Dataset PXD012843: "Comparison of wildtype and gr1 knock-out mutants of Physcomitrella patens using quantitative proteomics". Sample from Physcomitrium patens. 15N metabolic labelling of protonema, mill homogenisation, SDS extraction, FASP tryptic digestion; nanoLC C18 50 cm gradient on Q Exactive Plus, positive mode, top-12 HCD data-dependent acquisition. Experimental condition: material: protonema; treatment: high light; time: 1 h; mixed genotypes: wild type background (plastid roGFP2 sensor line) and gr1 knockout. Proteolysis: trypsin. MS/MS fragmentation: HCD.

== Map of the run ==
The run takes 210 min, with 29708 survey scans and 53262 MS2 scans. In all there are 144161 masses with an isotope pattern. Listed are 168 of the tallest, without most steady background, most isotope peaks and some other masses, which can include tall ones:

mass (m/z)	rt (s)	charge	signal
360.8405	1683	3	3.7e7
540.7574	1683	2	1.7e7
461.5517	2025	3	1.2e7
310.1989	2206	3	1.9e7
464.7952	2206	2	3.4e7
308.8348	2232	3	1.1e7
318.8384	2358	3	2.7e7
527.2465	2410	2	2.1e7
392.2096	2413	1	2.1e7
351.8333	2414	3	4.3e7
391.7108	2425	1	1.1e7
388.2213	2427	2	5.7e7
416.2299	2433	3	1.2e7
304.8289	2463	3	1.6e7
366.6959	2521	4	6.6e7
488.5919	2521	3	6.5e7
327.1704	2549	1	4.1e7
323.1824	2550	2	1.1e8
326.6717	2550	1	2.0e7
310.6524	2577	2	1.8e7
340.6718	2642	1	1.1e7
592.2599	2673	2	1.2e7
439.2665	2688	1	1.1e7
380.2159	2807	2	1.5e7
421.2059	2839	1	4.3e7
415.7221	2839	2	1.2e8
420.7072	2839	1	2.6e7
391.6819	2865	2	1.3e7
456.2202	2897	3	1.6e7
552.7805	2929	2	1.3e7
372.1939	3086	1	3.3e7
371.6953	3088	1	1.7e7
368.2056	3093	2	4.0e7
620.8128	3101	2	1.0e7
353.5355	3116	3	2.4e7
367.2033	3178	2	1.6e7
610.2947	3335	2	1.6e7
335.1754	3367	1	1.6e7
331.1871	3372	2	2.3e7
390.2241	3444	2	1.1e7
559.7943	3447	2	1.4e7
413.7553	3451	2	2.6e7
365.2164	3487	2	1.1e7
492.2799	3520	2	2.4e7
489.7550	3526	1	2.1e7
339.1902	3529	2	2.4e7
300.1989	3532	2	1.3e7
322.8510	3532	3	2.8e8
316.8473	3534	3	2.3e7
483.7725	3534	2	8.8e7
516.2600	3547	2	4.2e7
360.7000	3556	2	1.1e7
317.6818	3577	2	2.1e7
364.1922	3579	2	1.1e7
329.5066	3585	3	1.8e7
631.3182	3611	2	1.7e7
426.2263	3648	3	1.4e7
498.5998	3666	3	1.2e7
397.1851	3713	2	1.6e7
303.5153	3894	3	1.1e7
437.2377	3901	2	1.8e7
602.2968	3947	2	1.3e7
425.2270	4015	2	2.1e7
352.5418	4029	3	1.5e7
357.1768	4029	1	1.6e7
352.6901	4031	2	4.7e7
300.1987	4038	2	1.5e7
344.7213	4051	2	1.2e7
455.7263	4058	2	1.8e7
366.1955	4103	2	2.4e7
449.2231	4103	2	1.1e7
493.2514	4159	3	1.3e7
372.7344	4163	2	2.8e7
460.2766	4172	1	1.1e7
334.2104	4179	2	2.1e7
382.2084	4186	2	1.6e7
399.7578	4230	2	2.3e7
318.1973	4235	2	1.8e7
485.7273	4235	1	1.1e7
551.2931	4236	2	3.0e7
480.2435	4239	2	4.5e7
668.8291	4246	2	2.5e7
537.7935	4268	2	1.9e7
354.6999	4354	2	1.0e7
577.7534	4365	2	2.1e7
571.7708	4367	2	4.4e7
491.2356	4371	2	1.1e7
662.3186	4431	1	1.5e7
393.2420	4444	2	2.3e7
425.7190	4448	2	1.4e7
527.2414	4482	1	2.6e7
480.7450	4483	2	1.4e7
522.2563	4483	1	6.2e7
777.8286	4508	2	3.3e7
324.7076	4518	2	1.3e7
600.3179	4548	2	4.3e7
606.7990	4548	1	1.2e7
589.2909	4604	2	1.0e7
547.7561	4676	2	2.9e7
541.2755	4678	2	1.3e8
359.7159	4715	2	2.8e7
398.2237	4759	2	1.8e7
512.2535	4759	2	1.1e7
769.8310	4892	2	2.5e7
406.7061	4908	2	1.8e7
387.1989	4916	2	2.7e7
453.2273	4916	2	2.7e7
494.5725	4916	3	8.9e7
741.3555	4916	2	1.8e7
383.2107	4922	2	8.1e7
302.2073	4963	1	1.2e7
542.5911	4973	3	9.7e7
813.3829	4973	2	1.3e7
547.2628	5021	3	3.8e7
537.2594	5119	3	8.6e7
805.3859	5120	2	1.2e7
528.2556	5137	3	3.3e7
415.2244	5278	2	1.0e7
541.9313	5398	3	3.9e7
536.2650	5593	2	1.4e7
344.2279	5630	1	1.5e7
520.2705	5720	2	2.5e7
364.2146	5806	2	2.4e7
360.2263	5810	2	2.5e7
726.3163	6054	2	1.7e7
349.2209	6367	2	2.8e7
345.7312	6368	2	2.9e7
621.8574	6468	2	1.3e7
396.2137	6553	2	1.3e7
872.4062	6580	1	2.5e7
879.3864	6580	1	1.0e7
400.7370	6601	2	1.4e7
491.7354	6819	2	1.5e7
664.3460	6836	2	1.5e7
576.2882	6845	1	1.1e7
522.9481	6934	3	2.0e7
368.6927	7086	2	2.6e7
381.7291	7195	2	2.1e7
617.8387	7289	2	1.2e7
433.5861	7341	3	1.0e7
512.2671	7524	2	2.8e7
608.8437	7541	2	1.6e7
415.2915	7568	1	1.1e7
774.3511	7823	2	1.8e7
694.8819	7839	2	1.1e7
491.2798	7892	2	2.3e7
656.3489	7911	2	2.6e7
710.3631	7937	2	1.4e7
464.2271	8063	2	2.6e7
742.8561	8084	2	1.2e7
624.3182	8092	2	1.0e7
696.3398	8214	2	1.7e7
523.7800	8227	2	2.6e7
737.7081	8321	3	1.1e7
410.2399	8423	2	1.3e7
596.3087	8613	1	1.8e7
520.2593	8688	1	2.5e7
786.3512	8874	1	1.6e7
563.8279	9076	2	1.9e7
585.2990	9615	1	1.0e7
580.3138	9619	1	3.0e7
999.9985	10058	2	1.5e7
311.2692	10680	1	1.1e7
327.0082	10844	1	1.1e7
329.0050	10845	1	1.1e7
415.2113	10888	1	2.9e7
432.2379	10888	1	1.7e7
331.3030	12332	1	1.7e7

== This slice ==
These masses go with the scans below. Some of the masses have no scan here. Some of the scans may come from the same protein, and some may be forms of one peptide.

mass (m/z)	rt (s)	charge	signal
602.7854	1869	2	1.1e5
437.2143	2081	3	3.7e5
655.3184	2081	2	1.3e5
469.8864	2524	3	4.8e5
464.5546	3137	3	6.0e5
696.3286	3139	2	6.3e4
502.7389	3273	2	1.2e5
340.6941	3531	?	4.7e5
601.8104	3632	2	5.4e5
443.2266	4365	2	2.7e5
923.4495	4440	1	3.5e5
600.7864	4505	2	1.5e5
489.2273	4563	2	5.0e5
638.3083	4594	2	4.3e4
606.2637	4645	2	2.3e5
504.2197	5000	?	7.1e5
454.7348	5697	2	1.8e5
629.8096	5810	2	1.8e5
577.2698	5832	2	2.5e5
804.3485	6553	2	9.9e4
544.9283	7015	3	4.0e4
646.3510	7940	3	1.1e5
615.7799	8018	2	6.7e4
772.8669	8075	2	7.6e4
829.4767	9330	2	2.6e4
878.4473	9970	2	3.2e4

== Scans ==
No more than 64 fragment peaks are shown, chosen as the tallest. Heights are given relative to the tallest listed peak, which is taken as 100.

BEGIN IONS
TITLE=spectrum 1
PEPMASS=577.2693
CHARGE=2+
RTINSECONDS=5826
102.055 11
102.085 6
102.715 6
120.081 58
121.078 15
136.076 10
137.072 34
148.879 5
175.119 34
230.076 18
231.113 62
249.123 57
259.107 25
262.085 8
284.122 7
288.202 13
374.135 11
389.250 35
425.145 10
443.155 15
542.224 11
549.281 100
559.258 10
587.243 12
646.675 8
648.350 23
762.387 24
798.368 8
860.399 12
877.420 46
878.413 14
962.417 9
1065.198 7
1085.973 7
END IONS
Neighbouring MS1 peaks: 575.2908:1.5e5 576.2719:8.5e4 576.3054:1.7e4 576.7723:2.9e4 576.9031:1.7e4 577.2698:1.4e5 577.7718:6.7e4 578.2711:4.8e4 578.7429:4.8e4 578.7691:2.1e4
Ion assignments:
175.12	y_1+ +R
288.20	y_2+ +L
389.25	y_3+ +T
549.28	y_4+ +C[Carbamidomethyl]
648.35	y_5+ +V
762.39	y_6+ +N
877.42	y_7+ +D
860.40	y_7-NH3+
259.11	b_2-H2O+
374.14	b_3-H2O+
587.24	b_5-H2O+
102.06	a_1+
249.12	a_2+
230.08	int(DN)
262.09	int(C[Carbamidomethyl]T)
120.08	F immonium
Putative peptide: EFDNVC[Carbamidomethyl]TLR
Confidence: confident, 99%

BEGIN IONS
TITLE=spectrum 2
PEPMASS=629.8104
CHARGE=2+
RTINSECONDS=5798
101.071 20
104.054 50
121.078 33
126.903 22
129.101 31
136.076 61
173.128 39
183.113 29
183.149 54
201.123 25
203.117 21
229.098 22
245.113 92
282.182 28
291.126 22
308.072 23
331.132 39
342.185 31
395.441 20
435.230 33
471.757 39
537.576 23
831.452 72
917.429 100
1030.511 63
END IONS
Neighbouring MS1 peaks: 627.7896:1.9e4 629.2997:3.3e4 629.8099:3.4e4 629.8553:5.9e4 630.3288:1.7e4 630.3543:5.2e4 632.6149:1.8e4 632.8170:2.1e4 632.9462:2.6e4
Ion assignments:
917.43	y_8+
1030.51	y_9+ +I
229.10	b_2+ +MP
342.19	b_3+ +I
104.05	M immonium
Putative peptide: MPISSDLENPR
Confidence: tentative, 60%
Close rivals: other, tentative, 40%

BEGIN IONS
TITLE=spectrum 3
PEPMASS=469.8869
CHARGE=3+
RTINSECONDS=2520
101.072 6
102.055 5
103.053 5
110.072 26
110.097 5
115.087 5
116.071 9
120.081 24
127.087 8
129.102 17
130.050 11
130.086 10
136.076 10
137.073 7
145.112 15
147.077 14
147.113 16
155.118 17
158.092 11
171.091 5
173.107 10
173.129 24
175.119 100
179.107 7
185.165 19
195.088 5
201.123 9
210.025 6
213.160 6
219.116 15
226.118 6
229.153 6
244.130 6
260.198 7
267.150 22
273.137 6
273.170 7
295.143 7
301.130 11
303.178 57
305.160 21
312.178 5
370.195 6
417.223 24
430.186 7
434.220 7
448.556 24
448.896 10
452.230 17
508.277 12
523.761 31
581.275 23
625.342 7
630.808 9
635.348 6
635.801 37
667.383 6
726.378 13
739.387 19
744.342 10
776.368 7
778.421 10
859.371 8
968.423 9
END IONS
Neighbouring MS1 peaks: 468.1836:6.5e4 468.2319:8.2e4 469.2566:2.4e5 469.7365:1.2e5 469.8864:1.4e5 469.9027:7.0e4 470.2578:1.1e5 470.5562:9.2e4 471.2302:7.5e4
Ion assignments:
175.12	y_1+ +R
303.18	y_2+ +Q
776.37	y_6+
523.76	y_8++ +NR
581.28	y_9++ +D
630.81	y_10++ +V
158.09	y_1-NH3+
859.37	b_7-NH3+
219.12	a_2+
448.56	precursor-CH4SO+++
101.07	Q immonium
120.08	F immonium
Putative peptide: M[Oxidation]VDNRPFNDQR
Confidence: confident, 99%

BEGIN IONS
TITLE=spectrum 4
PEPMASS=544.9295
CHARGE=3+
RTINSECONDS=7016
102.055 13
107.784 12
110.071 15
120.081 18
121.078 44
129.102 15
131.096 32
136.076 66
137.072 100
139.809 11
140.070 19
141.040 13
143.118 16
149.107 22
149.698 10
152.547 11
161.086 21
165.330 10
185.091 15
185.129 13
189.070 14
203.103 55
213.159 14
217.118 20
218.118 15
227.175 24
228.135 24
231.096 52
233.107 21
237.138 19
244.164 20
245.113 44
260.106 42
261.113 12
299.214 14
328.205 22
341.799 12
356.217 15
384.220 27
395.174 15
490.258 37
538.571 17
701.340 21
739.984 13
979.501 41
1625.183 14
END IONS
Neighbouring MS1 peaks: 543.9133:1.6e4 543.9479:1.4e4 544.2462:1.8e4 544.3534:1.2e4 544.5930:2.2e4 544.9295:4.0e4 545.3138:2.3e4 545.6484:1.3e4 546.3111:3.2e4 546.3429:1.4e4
Ion assignments:
384.22	y_6++
979.50	y_8+ +PD
490.26	y_8++
701.34	y_12++
231.10	b_2+ +TE
203.10	a_2+
260.11	int(MGA)
102.06	E immonium
110.07	H immonium
136.08	Y immonium
Putative peptide: TEMGAYPDHWVVAR picked at isotope +1
Confidence: tentative, 50%
Close rivals: other, tentative, 50%

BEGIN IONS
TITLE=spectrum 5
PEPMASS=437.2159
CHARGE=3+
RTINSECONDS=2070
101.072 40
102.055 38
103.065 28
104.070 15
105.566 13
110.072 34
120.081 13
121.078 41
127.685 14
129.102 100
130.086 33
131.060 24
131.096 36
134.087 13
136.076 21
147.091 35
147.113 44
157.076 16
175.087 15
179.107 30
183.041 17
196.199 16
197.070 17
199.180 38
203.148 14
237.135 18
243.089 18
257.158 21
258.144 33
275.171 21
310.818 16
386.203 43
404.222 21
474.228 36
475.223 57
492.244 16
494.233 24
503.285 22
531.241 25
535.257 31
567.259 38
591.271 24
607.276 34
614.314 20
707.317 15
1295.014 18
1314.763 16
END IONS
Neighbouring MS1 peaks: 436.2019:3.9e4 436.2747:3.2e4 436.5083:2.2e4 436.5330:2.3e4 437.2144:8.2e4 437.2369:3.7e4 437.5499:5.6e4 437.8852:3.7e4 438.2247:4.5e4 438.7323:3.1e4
Ion assignments:
147.11	y_1+ +K
275.17	y_2+ +Q
503.29	y_4+ +VE
474.23	y_8++
591.27	y_10++ +AY
492.24	b_4+
607.28	b_5+ +D
129.10	y_1-H2O+
130.09	y_1-NH3+
258.14	y_2-NH3+
386.20	y_3-H2O+
614.31	y_5-H2O+
475.22	b_4-NH3+
101.07	Q immonium
102.06	E immonium
136.08	Y immonium
Putative peptide: KAYEDAEVEQK
Confidence: confident, 99%

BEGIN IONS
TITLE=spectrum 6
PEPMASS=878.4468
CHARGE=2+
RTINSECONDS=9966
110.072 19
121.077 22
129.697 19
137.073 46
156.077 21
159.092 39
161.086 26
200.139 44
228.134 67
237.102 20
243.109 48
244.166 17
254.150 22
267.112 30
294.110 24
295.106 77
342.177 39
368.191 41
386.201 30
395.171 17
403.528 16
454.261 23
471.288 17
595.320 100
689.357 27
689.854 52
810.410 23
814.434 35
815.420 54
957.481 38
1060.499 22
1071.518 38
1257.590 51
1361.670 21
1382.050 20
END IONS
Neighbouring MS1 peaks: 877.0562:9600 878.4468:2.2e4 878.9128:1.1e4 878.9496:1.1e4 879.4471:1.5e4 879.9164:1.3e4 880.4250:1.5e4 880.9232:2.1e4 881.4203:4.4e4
Ion assignments:
156.08	y_1+ +H
243.11	y_2+ +S
342.18	y_3+ +V
595.32	y_6+ +PGV
810.41	y_8+ +TN
957.48	y_9+ +F
1071.52	y_10+ +N
1257.59	y_11+ +W
228.13	b_2+ +NL
386.20	b_4+ +TG
368.19	b_4-H2O+
200.14	a_2+
254.15	int(PGV)
110.07	H immonium
159.09	W immonium
Putative peptide: NLTGIWNFTNPGVVSH
Confidence: confident, 99%

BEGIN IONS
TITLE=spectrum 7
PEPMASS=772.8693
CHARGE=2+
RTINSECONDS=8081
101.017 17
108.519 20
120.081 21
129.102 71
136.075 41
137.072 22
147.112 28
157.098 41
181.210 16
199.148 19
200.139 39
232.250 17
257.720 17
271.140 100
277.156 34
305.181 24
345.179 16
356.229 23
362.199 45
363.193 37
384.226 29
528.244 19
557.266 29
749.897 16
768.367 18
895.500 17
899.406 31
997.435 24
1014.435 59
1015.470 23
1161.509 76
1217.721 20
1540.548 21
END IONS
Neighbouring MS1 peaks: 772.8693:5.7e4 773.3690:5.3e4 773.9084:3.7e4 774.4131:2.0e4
Ion assignments:
147.11	y_1+ +K
305.18	y_3+ +TG
362.20	y_4+ +G
899.41	y_9+
1014.44	y_10+ +D
1161.51	y_11+ +F
157.10	b_2+ +GV
271.14	b_3+ +N
384.23	b_4+ +L
345.18	y_4-NH3+
129.10	a_2+
356.23	a_4+
120.08	F immonium
136.08	Y immonium
Putative peptide: GVNLFDTADSYGTGK
Confidence: confident, 99%

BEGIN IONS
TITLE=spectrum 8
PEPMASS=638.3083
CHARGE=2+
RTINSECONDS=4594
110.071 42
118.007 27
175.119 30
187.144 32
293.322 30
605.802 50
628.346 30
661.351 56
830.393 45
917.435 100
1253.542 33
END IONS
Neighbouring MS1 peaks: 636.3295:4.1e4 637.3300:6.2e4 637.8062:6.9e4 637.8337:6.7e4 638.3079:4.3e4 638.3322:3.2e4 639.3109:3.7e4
Ion assignments:
175.12	y_1+ +R
628.35	y_5+
830.39	y_7+ +SD
917.44	y_8+ +S
Putative peptide: M[Oxidation]PISSDLENPR picked at isotope +1
Confidence: fairly confident, 90%

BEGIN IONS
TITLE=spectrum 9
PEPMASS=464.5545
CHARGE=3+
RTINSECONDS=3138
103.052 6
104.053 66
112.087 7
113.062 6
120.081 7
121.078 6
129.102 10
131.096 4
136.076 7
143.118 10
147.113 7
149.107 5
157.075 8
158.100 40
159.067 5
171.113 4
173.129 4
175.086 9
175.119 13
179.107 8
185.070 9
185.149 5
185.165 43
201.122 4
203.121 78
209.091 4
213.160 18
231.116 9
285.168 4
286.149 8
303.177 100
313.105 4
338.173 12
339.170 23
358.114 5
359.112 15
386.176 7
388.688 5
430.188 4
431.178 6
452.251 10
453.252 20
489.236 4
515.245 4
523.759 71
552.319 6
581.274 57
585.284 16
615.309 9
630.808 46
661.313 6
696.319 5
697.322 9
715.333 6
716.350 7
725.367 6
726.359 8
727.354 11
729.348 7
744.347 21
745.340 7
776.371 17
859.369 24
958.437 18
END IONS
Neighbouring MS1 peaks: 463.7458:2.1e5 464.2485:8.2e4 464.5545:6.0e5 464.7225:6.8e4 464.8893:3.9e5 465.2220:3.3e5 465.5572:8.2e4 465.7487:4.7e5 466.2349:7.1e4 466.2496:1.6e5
Against scan 3, this peptide measures about 16.00 Da lighter. Recurring here: that scan's y_1+, y_2+, y_6+, y_8++, y_9++ and y_10++.
Ion assignments:
175.12	y_1+ +R
303.18	y_2+ +Q
776.37	y_6+
388.69	y_6++
523.76	y_8++ +NR
581.27	y_9++ +D
630.81	y_10++ +V
231.12	b_2+ +MV
285.17	y_2-H2O+
286.15	y_2-NH3+
515.25	y_8-NH3++
696.32	b_6-NH3+
203.12	a_2+
386.18	int(DNR)
104.05	M immonium
112.09	R-NH3 immonium
120.08	F immonium
Putative peptide: MVDNRPFNDQR
Confidence: confident, 99%

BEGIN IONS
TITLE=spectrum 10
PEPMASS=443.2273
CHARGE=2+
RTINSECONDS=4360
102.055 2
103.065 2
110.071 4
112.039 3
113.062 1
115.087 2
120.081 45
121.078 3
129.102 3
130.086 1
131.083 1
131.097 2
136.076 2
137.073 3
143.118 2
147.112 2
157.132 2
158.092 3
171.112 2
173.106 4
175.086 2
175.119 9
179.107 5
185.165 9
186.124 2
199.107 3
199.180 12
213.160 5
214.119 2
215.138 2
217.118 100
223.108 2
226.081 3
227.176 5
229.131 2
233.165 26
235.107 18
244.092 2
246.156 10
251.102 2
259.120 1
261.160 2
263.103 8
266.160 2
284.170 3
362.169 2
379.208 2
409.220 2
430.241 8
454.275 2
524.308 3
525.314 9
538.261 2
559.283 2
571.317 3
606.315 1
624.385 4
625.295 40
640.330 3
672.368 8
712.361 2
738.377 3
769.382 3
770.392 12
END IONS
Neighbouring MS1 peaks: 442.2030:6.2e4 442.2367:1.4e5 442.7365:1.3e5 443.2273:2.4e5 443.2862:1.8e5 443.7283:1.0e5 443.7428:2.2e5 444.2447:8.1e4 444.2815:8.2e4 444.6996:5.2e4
Ion assignments:
175.12	y_1+ +R
246.16	y_2+ +A
538.26	y_4+ +YE
625.30	y_5+ +S
738.38	y_6+ +I
261.16	b_2+ +FI
158.09	y_1-NH3+
229.13	y_2-NH3+
233.17	a_2+
102.06	E immonium
120.08	F immonium
136.08	Y immonium
Putative peptide: FISYEAR
Confidence: fairly confident, 95%

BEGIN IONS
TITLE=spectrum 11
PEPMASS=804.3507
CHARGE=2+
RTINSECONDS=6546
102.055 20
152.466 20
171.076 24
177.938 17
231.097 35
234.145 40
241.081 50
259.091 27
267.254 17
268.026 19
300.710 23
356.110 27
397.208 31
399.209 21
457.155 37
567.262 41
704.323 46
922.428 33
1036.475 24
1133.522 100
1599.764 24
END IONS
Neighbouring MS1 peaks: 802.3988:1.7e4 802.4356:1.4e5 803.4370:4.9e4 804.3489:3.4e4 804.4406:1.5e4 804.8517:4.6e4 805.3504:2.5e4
Ion assignments:
234.15	y_2+ +SK
397.21	y_3+ +Y
704.32	y_6+ +GSY
922.43	y_8+ +FA
1036.48	y_9+ +N
1133.52	y_10+ +P
567.26	y_10++
259.09	b_2+ +EE
241.08	b_2-H2O+
356.11	b_3-H2O+
457.16	b_4-H2O+
102.06	a_1+
231.10	a_2+
Putative peptide: EEDTPNFAGSYYSK
Confidence: confident, 99%

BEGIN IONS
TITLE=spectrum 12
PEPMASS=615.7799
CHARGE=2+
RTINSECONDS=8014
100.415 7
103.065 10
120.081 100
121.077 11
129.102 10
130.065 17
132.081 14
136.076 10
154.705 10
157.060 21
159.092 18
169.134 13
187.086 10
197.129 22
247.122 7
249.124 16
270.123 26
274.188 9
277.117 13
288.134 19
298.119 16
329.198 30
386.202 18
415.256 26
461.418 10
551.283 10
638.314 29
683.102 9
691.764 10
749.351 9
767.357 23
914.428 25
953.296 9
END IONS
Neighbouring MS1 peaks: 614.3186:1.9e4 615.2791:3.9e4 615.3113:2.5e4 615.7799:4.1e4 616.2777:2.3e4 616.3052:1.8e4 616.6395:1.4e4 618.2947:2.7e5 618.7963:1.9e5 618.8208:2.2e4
Ion assignments:
551.28	y_4+
638.31	y_5+ +S
767.36	y_6+ +E
914.43	y_7+ +F
129.10	y_1-H2O+
386.20	y_3-H2O+
749.35	y_6-H2O+
298.12	b_2-H2O+
288.13	a_2+
249.12	int(FE-CO)
277.12	int(FE)
120.08	F immonium
159.09	W immonium
Putative peptide: EWFESFQEK picked at isotope +1
Confidence: confident, 99%

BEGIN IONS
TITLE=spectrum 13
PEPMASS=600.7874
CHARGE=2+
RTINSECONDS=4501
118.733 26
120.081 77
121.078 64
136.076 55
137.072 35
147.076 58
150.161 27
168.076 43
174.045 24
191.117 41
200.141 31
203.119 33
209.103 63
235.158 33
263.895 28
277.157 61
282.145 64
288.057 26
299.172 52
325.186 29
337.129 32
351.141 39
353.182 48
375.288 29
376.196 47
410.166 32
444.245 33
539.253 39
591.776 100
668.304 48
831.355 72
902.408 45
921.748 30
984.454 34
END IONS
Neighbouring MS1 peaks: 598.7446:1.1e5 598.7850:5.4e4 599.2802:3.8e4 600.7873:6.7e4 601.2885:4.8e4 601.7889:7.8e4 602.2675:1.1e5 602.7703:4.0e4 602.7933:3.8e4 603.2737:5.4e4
Ion assignments:
376.20	y_4+
539.25	y_5+ +Y
668.30	y_6+ +E
831.36	y_7+ +Y
902.41	y_8+ +A
299.17	b_3+ +QGI
168.08	b_2-H2O+
282.15	b_3-NH3+
353.18	b_4-NH3+
591.78	precursor-H2O++
136.08	Y immonium
Putative peptide: QGIAYEYGSGR
Confidence: confident, 99%

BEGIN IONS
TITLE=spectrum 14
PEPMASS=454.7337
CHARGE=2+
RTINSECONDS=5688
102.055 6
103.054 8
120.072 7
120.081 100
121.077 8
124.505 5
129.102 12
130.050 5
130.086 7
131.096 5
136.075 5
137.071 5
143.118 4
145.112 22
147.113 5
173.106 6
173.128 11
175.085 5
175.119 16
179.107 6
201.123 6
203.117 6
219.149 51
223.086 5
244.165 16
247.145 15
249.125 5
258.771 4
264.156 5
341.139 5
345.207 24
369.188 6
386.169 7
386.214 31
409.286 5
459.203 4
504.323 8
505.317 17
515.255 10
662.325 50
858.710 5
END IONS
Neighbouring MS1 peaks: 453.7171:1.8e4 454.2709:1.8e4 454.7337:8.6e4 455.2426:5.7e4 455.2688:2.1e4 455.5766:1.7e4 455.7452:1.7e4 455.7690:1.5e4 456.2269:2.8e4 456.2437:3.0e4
Ion assignments:
175.12	y_1+ +R
386.21	y_3+ +PN
515.26	y_4+ +E
662.33	y_5+ +F
247.15	b_2+ +FV
369.19	y_3-NH3+
249.13	y_4-H2O++
219.15	a_2+
102.06	E immonium
120.08	F immonium
Putative peptide: FVFEPNR
Confidence: leaning, 75%
Close rivals: other, doubtful, 25%

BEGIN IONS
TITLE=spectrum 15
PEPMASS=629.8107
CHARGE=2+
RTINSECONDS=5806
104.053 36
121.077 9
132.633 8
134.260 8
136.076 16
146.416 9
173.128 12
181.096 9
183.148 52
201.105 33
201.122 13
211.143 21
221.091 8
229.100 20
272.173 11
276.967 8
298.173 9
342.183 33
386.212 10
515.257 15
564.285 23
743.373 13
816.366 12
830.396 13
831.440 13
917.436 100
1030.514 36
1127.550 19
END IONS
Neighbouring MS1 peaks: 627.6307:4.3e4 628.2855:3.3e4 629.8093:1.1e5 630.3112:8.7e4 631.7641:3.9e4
Ion assignments:
272.17	y_2+ +PR
386.21	y_3+ +N
515.26	y_4+ +E
743.37	y_6+ +DL
830.40	y_7+ +S
917.44	y_8+ +S
1030.51	y_9+ +I
1127.55	y_10+ +P
564.29	y_10++
229.10	b_2+ +MP
342.18	b_3+ +I
201.11	a_2+
173.13	int(IS-CO)
183.15	int(PI-CO)
201.12	int(IS)
211.14	int(PI)
104.05	M immonium
Putative peptide: MPISSDLENPR
Confidence: confident, 99%

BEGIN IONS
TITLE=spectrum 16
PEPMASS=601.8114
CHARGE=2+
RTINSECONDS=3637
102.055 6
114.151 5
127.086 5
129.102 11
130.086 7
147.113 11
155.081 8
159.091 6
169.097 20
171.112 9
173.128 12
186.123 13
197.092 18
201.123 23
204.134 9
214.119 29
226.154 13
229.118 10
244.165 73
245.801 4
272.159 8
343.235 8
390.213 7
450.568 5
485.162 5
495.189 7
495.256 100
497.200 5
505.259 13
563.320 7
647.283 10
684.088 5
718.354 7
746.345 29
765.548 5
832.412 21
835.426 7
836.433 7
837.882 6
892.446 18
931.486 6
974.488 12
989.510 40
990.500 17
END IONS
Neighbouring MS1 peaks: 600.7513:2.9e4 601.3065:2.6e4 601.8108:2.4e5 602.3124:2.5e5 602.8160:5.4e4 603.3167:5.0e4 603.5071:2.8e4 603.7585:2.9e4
Ion assignments:
147.11	y_1+ +K
244.17	y_2+ +P
343.24	y_3+ +V
563.32	y_5+ +GY
835.43	y_8+ +GSQ
892.45	y_9+ +G
989.51	y_10+ +P
495.26	y_10++
214.12	b_2+ +VN
129.10	y_1-H2O+
130.09	y_1-NH3+
226.15	y_2-H2O+
197.09	b_2-NH3+
186.12	a_2+
127.09	int(PG-CO)
155.08	int(PG)
836.43	y_8+ 13C
Putative peptide: VNPGGSQGYVPK
Confidence: confident, 99%

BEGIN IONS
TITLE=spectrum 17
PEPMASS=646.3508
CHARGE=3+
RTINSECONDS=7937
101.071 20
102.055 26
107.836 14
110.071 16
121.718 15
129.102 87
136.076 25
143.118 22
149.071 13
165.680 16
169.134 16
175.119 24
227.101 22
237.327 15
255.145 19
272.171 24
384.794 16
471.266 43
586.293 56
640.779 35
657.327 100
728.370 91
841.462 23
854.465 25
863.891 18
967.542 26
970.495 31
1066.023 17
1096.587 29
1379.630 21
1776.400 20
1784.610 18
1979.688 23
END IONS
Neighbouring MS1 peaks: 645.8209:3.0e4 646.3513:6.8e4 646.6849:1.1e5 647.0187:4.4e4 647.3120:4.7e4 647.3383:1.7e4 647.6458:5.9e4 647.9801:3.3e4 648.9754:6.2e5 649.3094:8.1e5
Ion assignments:
175.12	y_1+ +R
272.17	y_2+ +P
471.27	y_4+ +QA
586.29	y_5+ +D
657.33	y_6+ +A
728.37	y_7+ +A
841.46	y_8+ +L
970.50	y_9+ +E
854.47	b_8+
967.54	b_9+ +L
1096.59	b_10+ +E
255.15	y_2-NH3+
227.10	int(PE)
101.07	Q immonium
102.06	E immonium
Putative peptide: LKPEEVASLELAADQAPR
Confidence: confident, 98%

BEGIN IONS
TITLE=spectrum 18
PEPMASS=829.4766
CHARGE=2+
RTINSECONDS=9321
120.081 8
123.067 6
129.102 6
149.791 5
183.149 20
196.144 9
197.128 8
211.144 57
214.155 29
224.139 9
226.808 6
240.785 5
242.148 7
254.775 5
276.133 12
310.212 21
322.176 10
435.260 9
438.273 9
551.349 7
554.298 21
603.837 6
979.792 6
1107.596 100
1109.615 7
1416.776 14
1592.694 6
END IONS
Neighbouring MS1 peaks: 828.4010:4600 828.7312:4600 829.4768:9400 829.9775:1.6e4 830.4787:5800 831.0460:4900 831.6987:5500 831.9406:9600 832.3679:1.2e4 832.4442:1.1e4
Ion assignments:
1107.60	y_11+
554.30	y_11++
603.84	y_12++ +V
1416.78	y_14+ +PL
242.15	b_2+ +QL
551.35	b_5+ +PLV
224.14	b_2-H2O+
322.18	b_3-NH3+
435.26	b_4-NH3+
214.16	a_2+
183.15	int(LP-CO)
197.13	int(VP)
211.14	int(LP)
310.21	int(PLV)
Putative peptide: QLPLVPGPYGGPPIPR
Confidence: tentative, 60%
Close rivals: other, tentative, 40%

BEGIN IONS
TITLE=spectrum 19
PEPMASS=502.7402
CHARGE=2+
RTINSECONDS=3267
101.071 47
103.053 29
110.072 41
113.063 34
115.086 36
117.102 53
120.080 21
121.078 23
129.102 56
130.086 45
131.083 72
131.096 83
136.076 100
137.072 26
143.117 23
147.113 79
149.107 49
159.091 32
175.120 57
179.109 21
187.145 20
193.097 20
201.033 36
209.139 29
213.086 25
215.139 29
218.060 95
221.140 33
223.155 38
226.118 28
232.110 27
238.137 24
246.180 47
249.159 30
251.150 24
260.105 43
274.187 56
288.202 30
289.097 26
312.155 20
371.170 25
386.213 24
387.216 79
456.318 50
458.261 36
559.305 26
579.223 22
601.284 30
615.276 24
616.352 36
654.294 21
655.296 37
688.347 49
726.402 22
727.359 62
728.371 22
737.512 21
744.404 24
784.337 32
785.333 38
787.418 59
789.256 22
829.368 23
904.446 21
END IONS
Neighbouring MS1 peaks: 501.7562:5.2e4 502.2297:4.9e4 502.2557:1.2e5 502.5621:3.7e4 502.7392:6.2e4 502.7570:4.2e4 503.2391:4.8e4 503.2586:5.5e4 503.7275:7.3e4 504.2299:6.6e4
Ion assignments:
147.11	y_1+ +K
246.18	y_2+ +V
458.26	y_4+ +PD
559.31	y_5+ +T
688.35	y_6+ +E
787.42	y_7+ +V
218.06	b_2+ +GC[Carbamidomethyl]
129.10	y_1-H2O+
130.09	y_1-NH3+
Putative peptide: GC[Carbamidomethyl]VETPDVK
Confidence: confident, 99%

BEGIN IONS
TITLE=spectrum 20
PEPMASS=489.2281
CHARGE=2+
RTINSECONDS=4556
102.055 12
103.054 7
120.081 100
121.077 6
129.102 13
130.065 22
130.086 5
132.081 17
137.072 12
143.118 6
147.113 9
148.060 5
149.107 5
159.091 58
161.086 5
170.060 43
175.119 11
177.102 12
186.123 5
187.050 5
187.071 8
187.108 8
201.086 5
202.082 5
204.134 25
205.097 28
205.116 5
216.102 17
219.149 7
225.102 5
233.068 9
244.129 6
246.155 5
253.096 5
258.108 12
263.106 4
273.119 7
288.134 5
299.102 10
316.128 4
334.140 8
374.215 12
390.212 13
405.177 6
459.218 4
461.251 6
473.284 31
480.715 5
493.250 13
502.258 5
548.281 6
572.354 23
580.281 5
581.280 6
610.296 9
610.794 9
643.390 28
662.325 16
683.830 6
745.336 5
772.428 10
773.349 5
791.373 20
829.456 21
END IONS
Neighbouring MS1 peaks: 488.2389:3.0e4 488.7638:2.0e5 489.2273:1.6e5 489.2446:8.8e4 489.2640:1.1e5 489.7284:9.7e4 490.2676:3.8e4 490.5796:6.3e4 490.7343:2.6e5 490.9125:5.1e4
Ion assignments:
147.11	y_1+ +K
204.13	y_2+ +G
390.21	y_3+ +W
461.25	y_4+ +A
548.28	y_5+ +S
662.33	y_6+ +N
791.37	y_7+ +E
316.13	b_2+ +WE
129.10	y_1-H2O+
130.09	y_1-NH3+
186.12	y_2-H2O+
187.11	y_2-NH3+
288.13	a_2+
480.72	precursor-NH3++
273.12	int(NSA)
102.06	E immonium
159.09	W immonium
Putative peptide: WENSAWGK
Confidence: confident, 99%

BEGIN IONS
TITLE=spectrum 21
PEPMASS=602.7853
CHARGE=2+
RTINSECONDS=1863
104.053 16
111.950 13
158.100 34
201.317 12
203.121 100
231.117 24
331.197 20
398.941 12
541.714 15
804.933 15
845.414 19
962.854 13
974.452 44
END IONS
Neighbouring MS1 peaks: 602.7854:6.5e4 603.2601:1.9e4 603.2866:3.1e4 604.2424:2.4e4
Ion assignments:
331.20	y_3+ +PSK
845.41	y_9+
974.45	y_10+ +E
231.12	b_2+ +MV
203.12	a_2+
104.05	M immonium
Putative peptide: MVEGNSGQAPSK
Confidence: fairly confident, 90%

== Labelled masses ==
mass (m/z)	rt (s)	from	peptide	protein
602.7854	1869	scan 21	MVEGNSGQAPSK	Uncharacterized protein (A0A2K1IK79)
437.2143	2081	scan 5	KAYEDAEVEQK	Large ribosomal subunit protein eL14 domain-containing protein (A0A7I4CKJ0)
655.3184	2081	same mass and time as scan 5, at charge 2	KAYEDAEVEQK	Large ribosomal subunit protein eL14 domain-containing protein (A0A7I4CKJ0)
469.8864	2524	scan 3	M[Oxidation]VDNRPFNDQR	UDP-glucose 4,6-dehydratase (A0A2K1IDV2)
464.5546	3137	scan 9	MVDNRPFNDQR	UDP-glucose 4,6-dehydratase (A0A2K1IDV2)
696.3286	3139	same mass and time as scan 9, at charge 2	MVDNRPFNDQR	UDP-glucose 4,6-dehydratase (A0A2K1IDV2)
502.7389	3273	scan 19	GC[Carbamidomethyl]VETPDVK	GYF domain-containing protein (A0A2K1LBS8)
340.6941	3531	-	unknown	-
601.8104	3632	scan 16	VNPGGSQGYVPK	UDP-glucose 4,6-dehydratase (A0A2K1IDV2)
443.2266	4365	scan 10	FISYEAR	GYF domain-containing protein (A0A2K1LBS8)
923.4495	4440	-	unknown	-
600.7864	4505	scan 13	QGIAYEYGSGR	UDP-glucose 4,6-dehydratase (A0A2K1IDV2)
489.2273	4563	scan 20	WENSAWGK	a variant or close relative of Large ribosomal subunit protein eL14 domain-containing protein (A0A7I4CKJ0)
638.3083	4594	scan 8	M[Oxidation]PISSDLENPR picked at isotope +1	UDP-glucose 4,6-dehydratase (A0A2K1IDV2) (or a close relative)
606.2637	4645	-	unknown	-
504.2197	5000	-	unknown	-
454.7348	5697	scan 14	FVFEPNR (uncertain)	a variant or close relative of UDP-glucose 4,6-dehydratase (A0A2K1IDV2), if the peptide is right
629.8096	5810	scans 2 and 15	MPISSDLENPR	UDP-glucose 4,6-dehydratase (A0A2K1IDV2) (or a close relative)
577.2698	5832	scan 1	EFDNVC[Carbamidomethyl]TLR	UDP-glucose 4,6-dehydratase (A0A2K1IDV2)
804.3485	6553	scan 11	EEDTPNFAGSYYSK	UDP-glucose 4,6-dehydratase (A0A2K1IDV2)
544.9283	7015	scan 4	TEMGAYPDHWVVAR picked at isotope +1 (only a guess)	valine--tRNA ligase (A0A2K1L0W1), if the peptide is right
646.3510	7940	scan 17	LKPEEVASLELAADQAPR	NADP-dependent oxidoreductase domain-containing protein (A0A2K1L6V3)
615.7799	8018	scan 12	EWFESFQEK picked at isotope +1	GYF domain-containing protein (A0A2K1LBS8)
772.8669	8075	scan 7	GVNLFDTADSYGTGK	NADP-dependent oxidoreductase domain-containing protein (A0A2K1L6V3)
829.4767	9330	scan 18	QLPLVPGPYGGPPIPR (uncertain)	GYF domain-containing protein (A0A2K1LBS8), if the peptide is right
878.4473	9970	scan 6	NLTGIWNFTNPGVVSH	UDP-glucose 4,6-dehydratase (A0A2K1IDV2)

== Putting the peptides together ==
- Scans 1, 3, 6, 8, 9, 11, 13, 15 and 16: 7 peptides of UDP-glucose 4,6-dehydratase (LOC112277341, A0A2K1IDV2). These scans cover residues 2-13, 285-295, 430-440, 528-541, 552-560, 563-573 and 609-624 of its 696 residues. 1 of the peptides could also come from a close relative. Scans 2 and 14 may belong here too.
- Scans 5 and 20: 2 peptides of Large ribosomal subunit protein eL14 domain-containing protein (LOC112277028, A0A7I4CKJ0) or of its close relatives.
- Scans 7 and 17: 2 peptides of NADP-dependent oxidoreductase domain-containing protein (LOC112279415, A0A2K1L6V3). These scans cover residues 88-102 and 340-357 of its 367 residues.
- Scans 10, 12 and 19: 3 peptides of GYF domain-containing protein (LOC112289848, A0A2K1LBS8). These scans cover residues 263-271, 361-367 and 415-423 of its 445 residues. Scan 18 may belong here too.